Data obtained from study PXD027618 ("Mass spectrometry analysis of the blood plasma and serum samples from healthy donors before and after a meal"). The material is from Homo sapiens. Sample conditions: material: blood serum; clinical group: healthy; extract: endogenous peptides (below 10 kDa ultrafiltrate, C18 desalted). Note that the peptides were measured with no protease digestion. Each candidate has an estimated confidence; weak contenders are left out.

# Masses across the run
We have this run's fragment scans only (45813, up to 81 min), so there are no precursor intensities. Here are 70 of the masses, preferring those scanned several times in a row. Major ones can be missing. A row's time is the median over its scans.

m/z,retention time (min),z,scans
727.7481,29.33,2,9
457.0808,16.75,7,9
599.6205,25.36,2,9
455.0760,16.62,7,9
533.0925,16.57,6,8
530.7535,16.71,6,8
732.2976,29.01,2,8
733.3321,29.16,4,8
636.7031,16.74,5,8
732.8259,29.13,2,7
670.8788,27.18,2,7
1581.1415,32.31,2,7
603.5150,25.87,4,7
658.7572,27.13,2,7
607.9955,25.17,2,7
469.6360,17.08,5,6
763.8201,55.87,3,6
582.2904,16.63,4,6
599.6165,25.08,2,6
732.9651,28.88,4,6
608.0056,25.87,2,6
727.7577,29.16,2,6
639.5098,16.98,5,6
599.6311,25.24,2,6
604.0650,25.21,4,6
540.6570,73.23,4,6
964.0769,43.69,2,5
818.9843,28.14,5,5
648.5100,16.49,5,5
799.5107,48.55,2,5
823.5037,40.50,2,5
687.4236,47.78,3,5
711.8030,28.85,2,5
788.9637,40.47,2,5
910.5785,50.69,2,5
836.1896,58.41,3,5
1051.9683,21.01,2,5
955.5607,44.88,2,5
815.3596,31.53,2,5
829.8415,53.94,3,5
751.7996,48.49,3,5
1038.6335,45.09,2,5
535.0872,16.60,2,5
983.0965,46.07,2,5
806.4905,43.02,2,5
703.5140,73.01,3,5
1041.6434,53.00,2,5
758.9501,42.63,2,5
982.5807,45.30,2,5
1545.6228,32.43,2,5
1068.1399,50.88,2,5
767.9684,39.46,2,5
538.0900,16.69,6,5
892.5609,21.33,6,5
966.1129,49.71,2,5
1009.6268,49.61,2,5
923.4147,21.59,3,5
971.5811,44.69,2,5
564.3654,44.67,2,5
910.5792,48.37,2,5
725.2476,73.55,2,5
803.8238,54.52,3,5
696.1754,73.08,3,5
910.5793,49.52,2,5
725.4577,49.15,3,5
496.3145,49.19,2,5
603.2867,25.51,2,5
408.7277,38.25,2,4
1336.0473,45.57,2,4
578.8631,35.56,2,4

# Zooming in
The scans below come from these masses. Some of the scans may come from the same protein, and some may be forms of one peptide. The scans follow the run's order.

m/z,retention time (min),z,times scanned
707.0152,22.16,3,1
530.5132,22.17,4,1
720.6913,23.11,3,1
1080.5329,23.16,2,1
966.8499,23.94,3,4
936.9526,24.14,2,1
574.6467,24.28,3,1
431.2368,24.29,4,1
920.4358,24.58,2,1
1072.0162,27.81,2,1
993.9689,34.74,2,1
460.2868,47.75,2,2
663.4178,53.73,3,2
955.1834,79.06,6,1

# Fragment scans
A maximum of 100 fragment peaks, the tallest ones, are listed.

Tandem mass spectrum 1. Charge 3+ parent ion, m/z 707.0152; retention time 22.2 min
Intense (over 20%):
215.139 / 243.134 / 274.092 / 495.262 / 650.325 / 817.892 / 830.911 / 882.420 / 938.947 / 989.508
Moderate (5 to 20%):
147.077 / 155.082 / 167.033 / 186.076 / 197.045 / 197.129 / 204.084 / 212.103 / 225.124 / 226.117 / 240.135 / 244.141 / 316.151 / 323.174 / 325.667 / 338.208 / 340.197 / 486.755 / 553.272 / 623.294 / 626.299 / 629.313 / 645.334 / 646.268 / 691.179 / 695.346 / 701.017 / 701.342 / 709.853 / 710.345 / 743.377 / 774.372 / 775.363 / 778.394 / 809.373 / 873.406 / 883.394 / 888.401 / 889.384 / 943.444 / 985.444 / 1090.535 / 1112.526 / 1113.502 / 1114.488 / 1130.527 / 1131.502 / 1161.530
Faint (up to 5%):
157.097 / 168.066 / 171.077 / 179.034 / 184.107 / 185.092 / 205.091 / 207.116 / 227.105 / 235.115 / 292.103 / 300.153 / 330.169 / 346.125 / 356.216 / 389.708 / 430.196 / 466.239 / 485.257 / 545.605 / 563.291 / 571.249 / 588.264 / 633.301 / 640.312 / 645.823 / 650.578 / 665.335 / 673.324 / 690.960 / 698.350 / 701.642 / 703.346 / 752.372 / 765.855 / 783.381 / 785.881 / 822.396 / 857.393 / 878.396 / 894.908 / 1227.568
Matched peaks:
y4	466.24
y5	553.27
y6	650.33
y6++	325.67
y7++	389.71
y9	989.51
y9++	495.26
y12++	645.33
y13++	709.85
y14++	774.37
y15++	817.89
y16++	882.42
y17++	938.95
y17+++	626.30
b2	243.13
b3	356.22
b4	485.26
b6	701.34
b10	1130.53
b11	1227.57
y2-H2O	244.14
y6-NH3	633.30
y9-NH3++	486.76
y14-NH3++	765.86
y15-NH3++	809.37
y16-H2O++	873.41
b2-H2O	225.12
b3-H2O	338.21
b10-H2O	1112.53
b10-NH3	1113.50
b14-NH3++	775.36
a2	215.14
prec-H2O+++	701.02
internal PS-CO	157.10
internal PN-CO	184.11
internal PS	185.09
internal PN	212.10
internal LES	330.17
internal PNK	340.20
internal ESE	346.13
internal EKGD	430.20
y13++ 13C	710.35
b10-NH3 13C	1114.49
Ranking:
#1 EILESEEKGDPNKPSGFRS (99%)

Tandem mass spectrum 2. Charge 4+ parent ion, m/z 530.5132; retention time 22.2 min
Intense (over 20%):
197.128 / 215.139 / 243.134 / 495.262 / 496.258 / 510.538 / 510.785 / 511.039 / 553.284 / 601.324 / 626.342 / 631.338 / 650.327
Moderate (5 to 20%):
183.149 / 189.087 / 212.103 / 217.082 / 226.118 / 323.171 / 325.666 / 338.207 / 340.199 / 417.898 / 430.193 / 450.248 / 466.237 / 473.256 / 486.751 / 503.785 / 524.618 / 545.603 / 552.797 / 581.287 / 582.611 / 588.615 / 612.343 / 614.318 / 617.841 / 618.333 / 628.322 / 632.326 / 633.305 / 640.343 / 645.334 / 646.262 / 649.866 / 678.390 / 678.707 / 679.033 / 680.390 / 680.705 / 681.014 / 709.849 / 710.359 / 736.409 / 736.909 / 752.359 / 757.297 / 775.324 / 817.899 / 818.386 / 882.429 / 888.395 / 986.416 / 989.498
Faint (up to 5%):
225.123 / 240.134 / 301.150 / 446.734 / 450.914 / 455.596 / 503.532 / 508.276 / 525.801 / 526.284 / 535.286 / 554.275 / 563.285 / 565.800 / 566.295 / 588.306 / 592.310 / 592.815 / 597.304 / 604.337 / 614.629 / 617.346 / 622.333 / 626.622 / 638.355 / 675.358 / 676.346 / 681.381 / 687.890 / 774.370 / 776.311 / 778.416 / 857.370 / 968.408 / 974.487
The same neutral mass as scan 1, at another charge and at about the same time. The peaks in common include scan 1's y6++, y9, y9++, y12++, y13++, y14++, y15++ and y16++.
Matched peaks:
y4	466.24
y5	553.28
y6	650.33
y6++	325.67
y7	778.42
y8++	446.73
y9	989.50
y9++	495.26
y10++	552.80
y11++	581.29
y12++	645.33
y13++	709.85
y14++	774.37
y15++	817.90
y15+++	545.60
y16++	882.43
y16+++	588.62
b2	243.13
y6-H2O	632.33
y6-NH3	633.31
y9-NH3++	486.75
b2-H2O	225.12
b3-H2O	338.21
b5-H2O	554.28
b15-H2O++	818.39
a2	215.14
internal KGD	301.15
internal PNK	340.20
internal EKGD	430.19
y13++ 13C	710.36
Ranking:
#1 EILESEEKGDPNKPSGFRS (99%)

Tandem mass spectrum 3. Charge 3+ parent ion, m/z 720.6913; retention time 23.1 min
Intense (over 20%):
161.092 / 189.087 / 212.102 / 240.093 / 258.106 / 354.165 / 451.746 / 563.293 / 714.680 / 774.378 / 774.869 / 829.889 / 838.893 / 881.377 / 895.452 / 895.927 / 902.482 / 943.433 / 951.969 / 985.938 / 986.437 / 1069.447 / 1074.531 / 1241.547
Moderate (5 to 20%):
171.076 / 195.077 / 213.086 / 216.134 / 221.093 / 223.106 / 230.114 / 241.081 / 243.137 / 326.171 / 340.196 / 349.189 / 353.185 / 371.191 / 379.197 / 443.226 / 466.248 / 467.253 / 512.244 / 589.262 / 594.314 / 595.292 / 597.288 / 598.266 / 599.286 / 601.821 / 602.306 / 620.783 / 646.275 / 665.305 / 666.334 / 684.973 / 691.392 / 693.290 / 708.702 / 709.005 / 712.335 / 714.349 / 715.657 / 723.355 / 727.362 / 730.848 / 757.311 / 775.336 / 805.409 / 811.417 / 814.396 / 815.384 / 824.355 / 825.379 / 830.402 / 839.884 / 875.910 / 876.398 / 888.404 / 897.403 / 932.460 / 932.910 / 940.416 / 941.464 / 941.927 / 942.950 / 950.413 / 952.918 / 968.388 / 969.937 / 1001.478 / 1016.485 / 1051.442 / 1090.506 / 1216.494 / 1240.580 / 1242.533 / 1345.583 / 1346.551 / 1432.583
Matched peaks:
y3	379.20
y4	466.25
y5	563.29
y6	691.39
y7	805.41
y8	902.48
y8++	451.75
y10	1074.53
y11++	601.82
y12++	666.33
y13++	730.85
y14++	774.38
y15++	838.89
y16++	895.45
y16+++	597.29
y17++	951.97
y18++	1016.49
b2	258.11
b3	371.19
y8-NH3++	443.23
y15-H2O++	829.89
y15-NH3++	830.40
y17-H2O++	942.95
y17-NH3++	943.43
b2-H2O	240.09
b2-NH3	241.08
b3-H2O	353.19
b3-NH3	354.17
b4-NH3	467.25
b5-H2O	595.29
b8-H2O	940.42
b11-H2O	1240.58
b11-NH3	1241.55
b11-H2O++	620.78
a2	230.11
prec-H2O+++	714.68
internal PN	212.10
internal DP	213.09
internal EI	243.14
internal PNK	340.20
y14++ 13C	774.87
b11-NH3 13C	1242.53
Ranking:
#1 QEILESEEKGDPNKPSGFR (99%)
Probable co-eluting peptide: STSYNRGDSTFESKSYKMA, charge 3, m/z 720.33; its peaks: b2 189.09, y2 221.09, y3 349.19, y4 512.24, y5 599.29, b8 881.38, b10 1069.45, y9 1090.51, b13 1432.58

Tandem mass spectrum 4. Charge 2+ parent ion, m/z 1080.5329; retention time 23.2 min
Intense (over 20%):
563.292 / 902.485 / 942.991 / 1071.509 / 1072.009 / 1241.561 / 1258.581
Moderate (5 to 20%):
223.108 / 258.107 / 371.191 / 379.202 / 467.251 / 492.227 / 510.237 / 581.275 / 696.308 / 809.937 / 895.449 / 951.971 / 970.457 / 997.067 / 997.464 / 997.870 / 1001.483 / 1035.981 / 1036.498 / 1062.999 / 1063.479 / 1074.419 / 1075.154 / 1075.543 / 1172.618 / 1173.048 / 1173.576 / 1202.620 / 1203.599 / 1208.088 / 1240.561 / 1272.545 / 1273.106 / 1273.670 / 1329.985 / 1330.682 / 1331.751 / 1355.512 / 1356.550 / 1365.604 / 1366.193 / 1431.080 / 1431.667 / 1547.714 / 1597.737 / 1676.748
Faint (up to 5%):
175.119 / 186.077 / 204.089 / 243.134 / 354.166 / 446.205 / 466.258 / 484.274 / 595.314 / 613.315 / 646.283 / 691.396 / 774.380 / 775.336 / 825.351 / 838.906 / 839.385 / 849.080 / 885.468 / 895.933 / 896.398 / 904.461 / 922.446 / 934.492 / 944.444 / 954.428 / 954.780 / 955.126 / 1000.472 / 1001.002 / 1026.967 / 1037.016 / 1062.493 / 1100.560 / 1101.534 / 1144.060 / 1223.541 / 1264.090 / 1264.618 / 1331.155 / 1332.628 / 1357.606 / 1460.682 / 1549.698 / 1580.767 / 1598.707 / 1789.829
Same neutral mass as scan 3, in a different charge state and at about the same time. Shared peaks include scan 3's y4, y5, y6, y8, y14++, y15++, y16++ and y17++.
Matched peaks:
y1	175.12
y3	379.20
y4	466.26
y5	563.29
y6	691.40
y8	902.49
y11	1202.62
y13	1460.68
y14	1547.71
y14++	774.38
y15	1676.75
y15++	838.91
y16	1789.83
y16++	895.45
y17++	951.97
b2	258.11
b3	371.19
b4	484.27
b5	613.32
b11	1258.58
b14	1597.74
y8-NH3	885.47
y9-NH3	1000.47
y17-H2O++	942.99
b3-NH3	354.17
b4-NH3	467.25
b5-H2O	595.31
b11-H2O	1240.56
b11-NH3	1241.56
b14-NH3	1580.77
b15-NH3++	839.39
prec-H2O++	1071.51
prec-NH3++	1072.01
internal EI	243.13
y9-NH3 13C	1001.48
Ranking:
#1 QEILESEEKGDPNKPSGFR (99%)

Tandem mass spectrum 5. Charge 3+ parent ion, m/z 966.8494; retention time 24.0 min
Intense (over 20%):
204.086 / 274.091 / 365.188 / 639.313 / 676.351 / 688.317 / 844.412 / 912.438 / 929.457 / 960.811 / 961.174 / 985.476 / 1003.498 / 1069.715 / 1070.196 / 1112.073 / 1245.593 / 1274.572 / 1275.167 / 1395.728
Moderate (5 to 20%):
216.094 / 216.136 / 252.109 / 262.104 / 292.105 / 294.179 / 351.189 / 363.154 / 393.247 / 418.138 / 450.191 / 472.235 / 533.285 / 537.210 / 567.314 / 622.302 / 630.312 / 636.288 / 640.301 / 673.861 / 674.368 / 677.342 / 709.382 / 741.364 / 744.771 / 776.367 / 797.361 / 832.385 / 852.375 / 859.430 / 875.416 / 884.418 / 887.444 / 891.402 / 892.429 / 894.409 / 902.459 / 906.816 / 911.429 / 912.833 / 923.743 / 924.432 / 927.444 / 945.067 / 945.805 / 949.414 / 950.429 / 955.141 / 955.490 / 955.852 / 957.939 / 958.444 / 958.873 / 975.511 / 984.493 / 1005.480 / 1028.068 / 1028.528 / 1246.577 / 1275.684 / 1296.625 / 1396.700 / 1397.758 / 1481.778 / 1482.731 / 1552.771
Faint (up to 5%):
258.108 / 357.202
Matched peaks: no assignments
Ranking: no peptide assigned

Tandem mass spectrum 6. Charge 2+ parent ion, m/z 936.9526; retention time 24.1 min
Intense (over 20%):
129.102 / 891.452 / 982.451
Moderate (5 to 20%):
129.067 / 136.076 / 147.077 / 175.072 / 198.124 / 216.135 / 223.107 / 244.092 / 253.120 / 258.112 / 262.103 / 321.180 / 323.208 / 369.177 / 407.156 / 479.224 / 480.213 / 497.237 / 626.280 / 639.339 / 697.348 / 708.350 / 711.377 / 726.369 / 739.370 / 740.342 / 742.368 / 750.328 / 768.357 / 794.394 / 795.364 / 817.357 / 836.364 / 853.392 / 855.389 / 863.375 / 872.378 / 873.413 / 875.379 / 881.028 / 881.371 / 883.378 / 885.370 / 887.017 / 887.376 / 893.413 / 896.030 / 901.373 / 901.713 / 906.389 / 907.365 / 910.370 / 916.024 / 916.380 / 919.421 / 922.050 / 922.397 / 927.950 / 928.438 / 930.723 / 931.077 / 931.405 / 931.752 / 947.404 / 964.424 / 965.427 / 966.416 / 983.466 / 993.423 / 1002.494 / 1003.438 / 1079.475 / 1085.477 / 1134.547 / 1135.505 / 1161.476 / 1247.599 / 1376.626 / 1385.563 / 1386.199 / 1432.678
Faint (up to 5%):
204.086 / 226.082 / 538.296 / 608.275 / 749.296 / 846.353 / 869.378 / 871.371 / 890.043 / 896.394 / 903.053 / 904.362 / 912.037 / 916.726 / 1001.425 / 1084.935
Matched peaks:
y2	253.12
y6	697.35
y7	794.39
y8	891.45
y10	1134.55
y11	1247.60
y12	1376.63
b3	369.18
b4	497.24
b5	626.28
b6	739.37
b7	853.39
b8	982.45
b9	1079.48
b12	1432.68
y8-H2O	873.41
y9-H2O	1002.49
y9-NH3	1003.44
b4-H2O	479.22
b4-NH3	480.21
b5-H2O	608.28
b7-NH3	836.36
b8-H2O	964.42
b8-NH3	965.43
b12-NH3++	708.35
prec-H2O++	927.95
prec-NH3++	928.44
internal PPK	323.21
internal PPKQS	538.30
internal PPKQST	639.34
b8-NH3 13C	966.42
b8 13C	983.47
Ranking:
#1 (-17.03)-QEKQELNEPPKQSTSF (99%)

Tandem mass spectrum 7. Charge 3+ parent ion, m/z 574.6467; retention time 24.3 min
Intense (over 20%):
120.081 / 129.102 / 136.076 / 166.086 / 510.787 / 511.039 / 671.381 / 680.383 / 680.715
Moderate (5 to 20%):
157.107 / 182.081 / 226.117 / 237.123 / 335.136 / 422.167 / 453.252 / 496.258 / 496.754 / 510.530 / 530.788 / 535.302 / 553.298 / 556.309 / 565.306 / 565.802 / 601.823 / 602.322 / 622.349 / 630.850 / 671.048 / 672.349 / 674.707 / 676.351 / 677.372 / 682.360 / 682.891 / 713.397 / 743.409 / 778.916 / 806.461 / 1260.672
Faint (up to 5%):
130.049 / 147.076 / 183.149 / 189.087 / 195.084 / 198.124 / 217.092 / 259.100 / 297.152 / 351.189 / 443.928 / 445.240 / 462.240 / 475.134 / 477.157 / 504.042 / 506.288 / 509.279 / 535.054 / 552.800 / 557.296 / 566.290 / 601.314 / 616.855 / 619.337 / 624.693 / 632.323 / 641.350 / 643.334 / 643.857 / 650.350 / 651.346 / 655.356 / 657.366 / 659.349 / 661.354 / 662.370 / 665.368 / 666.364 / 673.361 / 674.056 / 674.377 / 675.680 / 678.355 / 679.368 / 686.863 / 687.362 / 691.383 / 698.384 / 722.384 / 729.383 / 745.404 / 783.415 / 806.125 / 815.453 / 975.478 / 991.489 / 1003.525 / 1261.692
Matched peaks:
y1	166.09
y2	237.12
y4	462.24
y6	722.38
b6	743.41
b10	1260.67
b10++	630.85
b11++	679.37
b13++	778.92
b9-H2O++	565.31
b9-NH3++	565.80
b10-NH3++	622.35
F immonium	120.08
b10 13C	1261.69
Ranking:
#1 KEKNKDKEFIPQAF (90%)

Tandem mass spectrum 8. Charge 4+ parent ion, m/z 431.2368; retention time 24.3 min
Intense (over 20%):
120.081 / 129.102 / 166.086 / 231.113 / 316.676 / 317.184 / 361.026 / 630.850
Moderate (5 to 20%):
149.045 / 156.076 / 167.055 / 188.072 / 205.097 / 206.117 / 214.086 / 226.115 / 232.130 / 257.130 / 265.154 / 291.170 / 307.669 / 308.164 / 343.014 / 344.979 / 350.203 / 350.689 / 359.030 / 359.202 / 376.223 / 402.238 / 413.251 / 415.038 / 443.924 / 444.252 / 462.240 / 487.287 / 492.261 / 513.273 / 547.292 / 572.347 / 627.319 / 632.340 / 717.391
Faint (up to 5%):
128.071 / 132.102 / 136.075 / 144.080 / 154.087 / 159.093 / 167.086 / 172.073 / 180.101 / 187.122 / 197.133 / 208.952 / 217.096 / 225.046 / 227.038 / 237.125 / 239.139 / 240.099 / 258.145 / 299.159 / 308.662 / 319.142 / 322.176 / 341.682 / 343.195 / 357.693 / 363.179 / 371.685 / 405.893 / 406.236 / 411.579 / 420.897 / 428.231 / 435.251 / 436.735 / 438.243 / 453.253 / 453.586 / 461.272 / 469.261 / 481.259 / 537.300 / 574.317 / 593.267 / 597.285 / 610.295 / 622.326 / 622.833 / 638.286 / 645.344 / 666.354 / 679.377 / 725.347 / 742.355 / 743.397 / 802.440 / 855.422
Same neutral mass as scan 7, at another charge and at about the same time. Recurring here: that scan's b6, b10++, b11++, y1, y2 and y4.
Matched peaks:
y1	166.09
y2	237.13
y4	462.24
b2	258.15
b6	743.40
b7+++	291.17
b9++	574.32
b10++	630.85
b10+++	420.90
b11++	679.38
b11+++	453.25
y8-H2O++	481.26
b8-NH3++	492.26
b10-NH3++	622.33
F immonium	120.08
y1 13C	167.09
b11+++ 13C	453.59
b10-NH3++ 13C	622.83
Ranking:
#1 KEKNKDKEFIPQAF (99%)

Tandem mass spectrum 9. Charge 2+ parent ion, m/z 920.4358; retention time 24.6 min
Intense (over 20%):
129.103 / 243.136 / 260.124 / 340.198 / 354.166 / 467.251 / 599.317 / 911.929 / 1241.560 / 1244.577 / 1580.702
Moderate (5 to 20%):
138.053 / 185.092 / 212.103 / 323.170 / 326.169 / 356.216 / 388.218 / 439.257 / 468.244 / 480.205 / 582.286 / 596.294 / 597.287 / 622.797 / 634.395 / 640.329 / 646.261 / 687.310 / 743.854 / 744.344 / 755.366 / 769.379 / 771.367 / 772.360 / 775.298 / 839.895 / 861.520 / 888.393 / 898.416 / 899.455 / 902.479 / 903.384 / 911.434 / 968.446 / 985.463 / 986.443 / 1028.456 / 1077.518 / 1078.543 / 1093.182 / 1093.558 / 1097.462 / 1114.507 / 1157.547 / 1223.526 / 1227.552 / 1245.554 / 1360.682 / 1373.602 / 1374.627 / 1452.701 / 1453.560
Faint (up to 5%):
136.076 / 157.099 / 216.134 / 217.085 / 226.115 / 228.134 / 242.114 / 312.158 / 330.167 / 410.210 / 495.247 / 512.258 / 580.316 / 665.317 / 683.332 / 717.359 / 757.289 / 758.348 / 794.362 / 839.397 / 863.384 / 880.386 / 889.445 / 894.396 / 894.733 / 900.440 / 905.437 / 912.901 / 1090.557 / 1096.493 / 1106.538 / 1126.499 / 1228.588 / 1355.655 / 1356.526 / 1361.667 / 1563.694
Matched peaks:
y3	260.12
y4	388.22
y6	599.32
y8	771.37
y9	899.46
y11	1157.55
y12	1244.58
y12++	622.80
y13	1373.60
y13++	687.31
y14++	743.85
b3	354.17
b4	467.25
b5	596.29
b6	683.33
b10	1126.50
b11	1241.56
b15++	839.40
y3-H2O	242.11
y6-NH3	582.29
y12-NH3	1227.55
b6-H2O	665.32
b7-H2O	794.36
b11-H2O	1223.53
b14-NH3	1563.69
a3	326.17
a4	439.26
prec-H2O++	911.43
prec-NH3++	911.93
internal PS-CO	157.10
internal PS	185.09
internal PN	212.10
internal ES	217.09
internal EI	243.14
internal LES-H2O	312.16
internal LES	330.17
internal PNK	340.20
internal EIL	356.22
b5 13C	597.29
y14++ 13C	744.34
y8 13C	772.36
b15++ 13C	839.90
y13 13C	1374.63
Ranking:
#1 (-17.03)-QEILESEEKGDPNKPSG (99%)

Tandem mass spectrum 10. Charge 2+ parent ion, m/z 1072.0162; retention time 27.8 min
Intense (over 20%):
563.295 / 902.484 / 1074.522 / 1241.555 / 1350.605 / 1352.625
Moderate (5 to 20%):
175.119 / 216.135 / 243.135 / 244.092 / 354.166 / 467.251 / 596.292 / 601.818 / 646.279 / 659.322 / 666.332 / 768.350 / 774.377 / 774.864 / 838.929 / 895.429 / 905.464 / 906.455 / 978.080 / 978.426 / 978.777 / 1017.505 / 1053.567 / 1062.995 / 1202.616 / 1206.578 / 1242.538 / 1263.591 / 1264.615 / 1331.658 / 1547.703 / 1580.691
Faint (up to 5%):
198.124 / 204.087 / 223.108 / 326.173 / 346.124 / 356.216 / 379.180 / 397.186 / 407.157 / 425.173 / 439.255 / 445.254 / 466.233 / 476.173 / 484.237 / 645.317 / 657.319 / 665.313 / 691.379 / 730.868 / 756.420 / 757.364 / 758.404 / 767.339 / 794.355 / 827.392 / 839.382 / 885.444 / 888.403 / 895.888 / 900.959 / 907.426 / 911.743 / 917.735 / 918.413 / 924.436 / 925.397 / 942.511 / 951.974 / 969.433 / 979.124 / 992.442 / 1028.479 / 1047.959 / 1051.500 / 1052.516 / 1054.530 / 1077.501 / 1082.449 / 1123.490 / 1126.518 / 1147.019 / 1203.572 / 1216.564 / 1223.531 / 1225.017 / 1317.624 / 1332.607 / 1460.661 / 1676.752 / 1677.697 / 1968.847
Against scan 4, the neutral mass is about 17.03 Da lighter. Recurring here: that scan's y8, y11, y13, y14, y14++, y15, y16++ and y17++. Moved by the same mass: that scan's b3 to 354.17, b4 to 467.25, b5 to 596.29, b11 to 1241.56, b14 to 1580.69.
Matched peaks:
y1	175.12
y4	466.23
y5	563.30
y6	691.38
y8	902.48
y9	1017.51
y10	1074.52
y11	1202.62
y11++	601.82
y12	1331.66
y12++	666.33
y13	1460.66
y13++	730.87
y14	1547.70
y14++	774.38
y15	1676.75
y15++	838.93
y16++	895.43
y17++	951.97
b3	354.17
b4	467.25
b5	596.29
b10	1126.52
b11	1241.56
b14	1580.69
b15++	839.38
b18	1968.85
y8-NH3	885.44
y12-H2O++	657.32
b6-H2O	665.31
b7-H2O	794.36
b9-H2O	1051.50
b9-NH3	1052.52
b11-H2O	1223.53
a3	326.17
a4	439.26
prec-H2O++	1063.00
internal EI	243.14
internal ESE	346.12
internal EIL	356.22
b11 13C	1242.54
Ranking:
#1 (-17.03)-QEILESEEKGDPNKPSGFR (99%)

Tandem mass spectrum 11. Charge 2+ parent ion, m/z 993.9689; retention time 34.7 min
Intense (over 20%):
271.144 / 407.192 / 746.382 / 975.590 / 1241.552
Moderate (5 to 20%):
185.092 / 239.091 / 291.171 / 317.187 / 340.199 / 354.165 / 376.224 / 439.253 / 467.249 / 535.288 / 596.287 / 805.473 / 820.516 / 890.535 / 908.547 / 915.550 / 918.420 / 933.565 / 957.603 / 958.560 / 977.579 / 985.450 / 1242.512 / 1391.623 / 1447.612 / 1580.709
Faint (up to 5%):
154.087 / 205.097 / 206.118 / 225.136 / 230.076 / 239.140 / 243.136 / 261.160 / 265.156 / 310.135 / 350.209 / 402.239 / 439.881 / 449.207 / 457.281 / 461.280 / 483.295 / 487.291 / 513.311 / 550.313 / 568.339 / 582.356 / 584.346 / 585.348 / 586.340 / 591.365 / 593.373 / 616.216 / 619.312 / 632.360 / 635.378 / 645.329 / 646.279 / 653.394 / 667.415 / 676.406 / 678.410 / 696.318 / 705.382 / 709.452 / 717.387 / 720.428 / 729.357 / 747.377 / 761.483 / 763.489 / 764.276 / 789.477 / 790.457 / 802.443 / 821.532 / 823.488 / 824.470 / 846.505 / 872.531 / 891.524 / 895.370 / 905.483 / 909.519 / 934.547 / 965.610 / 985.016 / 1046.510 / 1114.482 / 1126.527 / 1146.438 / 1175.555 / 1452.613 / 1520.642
Compared with scan 9, this peptide measures about 147.07 Da heavier. The peaks in common include scan 9's b3, b4, b5 and b11. Shifted by that mass: scan 9's y3 to 407.19 (y4 here), y4 to 535.29 (y5 here), y6 to 746.38 (y7 here), y8 to 918.42 (y9 here), y9 to 1046.51 (y10 here).
Matched peaks:
y3	310.14
y4	407.19
y5	535.29
y7	746.38
y9	918.42
y10	1046.51
y11	1175.56
y13	1391.62
y13++	696.32
y14	1520.64
b3	354.17
b4	467.25
b5	596.29
b10	1126.53
b11	1241.55
b13	1452.61
b14	1580.71
y2-H2O	205.10
y7-NH3	729.36
a4	439.25
prec-NH3++	985.45
internal PNK	340.20
y7 13C	747.38
Ranking:
#1 (-17.03)-QEILESEEKGDPNKPSGF (99%)

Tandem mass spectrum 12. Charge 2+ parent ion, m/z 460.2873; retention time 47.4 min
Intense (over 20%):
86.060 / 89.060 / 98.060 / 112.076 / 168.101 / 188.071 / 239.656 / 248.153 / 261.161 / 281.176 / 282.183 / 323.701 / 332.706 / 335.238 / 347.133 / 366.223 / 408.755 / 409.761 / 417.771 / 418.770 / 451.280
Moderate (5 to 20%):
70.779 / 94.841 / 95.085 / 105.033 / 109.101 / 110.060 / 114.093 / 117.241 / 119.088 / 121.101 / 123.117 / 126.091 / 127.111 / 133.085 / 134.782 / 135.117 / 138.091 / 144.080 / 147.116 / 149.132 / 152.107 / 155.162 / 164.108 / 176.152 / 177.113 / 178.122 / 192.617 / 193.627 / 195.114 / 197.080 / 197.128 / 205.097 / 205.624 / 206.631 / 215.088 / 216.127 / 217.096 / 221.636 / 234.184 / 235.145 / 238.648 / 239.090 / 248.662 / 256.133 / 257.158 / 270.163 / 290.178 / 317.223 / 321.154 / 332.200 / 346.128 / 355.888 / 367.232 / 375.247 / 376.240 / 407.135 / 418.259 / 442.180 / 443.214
Matched peaks: no assignments
Ranking: unassigned

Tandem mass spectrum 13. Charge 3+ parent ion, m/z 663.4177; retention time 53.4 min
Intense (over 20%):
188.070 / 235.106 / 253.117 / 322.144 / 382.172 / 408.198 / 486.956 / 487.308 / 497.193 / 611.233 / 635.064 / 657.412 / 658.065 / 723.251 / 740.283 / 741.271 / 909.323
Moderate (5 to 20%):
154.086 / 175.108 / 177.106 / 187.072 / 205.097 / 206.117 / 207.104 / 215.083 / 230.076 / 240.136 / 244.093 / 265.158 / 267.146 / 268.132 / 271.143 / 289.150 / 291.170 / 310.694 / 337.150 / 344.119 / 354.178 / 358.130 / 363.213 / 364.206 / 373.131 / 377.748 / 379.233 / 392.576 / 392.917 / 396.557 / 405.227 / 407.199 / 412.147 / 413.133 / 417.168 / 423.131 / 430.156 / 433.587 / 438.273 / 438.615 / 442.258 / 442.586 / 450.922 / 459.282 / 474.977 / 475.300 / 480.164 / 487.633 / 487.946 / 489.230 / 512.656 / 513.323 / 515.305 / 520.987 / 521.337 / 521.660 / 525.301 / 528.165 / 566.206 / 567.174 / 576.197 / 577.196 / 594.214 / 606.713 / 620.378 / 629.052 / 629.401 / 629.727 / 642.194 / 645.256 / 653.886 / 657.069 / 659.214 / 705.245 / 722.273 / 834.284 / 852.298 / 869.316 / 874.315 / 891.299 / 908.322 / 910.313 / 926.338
Matched peaks: no assignments
Ranking: unassigned

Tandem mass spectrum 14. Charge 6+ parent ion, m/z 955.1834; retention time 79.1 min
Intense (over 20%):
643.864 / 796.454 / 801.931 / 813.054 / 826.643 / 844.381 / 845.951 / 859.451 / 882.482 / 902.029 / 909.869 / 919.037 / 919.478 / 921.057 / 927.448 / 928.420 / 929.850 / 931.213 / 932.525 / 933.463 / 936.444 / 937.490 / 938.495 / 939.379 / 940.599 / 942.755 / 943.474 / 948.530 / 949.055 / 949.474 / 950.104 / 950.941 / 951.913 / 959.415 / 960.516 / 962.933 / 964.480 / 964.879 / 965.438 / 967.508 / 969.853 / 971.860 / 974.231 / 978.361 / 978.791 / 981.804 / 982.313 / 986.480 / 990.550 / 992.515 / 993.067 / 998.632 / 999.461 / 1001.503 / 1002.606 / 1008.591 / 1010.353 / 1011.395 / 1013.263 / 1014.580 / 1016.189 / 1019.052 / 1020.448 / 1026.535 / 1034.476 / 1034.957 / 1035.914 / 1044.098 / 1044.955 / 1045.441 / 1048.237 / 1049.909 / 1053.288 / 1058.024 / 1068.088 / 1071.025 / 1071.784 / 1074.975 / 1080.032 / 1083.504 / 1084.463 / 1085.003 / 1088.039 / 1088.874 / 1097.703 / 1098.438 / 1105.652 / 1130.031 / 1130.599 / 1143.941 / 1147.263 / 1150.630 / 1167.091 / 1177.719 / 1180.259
Matched peaks: no assignments
Ranking: no confident match

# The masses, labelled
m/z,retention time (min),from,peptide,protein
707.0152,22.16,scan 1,EILESEEKGDPNKPSGFRS,PDLIM1
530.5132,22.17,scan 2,EILESEEKGDPNKPSGFRS,PDLIM1
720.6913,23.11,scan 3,QEILESEEKGDPNKPSGFR,PDLIM1
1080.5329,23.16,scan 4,QEILESEEKGDPNKPSGFR,PDLIM1
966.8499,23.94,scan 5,unlabelled,-
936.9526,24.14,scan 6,(-17.03)-QEKQELNEPPKQSTSF,PDLIM1
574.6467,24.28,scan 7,KEKNKDKEFIPQAF,ARHGAP6
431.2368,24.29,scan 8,KEKNKDKEFIPQAF,ARHGAP6
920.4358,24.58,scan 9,(-17.03)-QEILESEEKGDPNKPSG,PDLIM1
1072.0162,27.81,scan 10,(-17.03)-QEILESEEKGDPNKPSGFR,PDLIM1
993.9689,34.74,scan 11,(-17.03)-QEILESEEKGDPNKPSGF,PDLIM1
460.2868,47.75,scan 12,unlabelled,-
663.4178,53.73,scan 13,unlabelled,-
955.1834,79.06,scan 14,unlabelled,-

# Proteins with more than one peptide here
- Scans 1, 2, 3, 4, 6, 9, 10 and 11: 5 peptides of PDZ and LIM domain protein 1 (PDLIM1, O00151). These scans cover residues 201-216 and 220-239 of its 329 residues.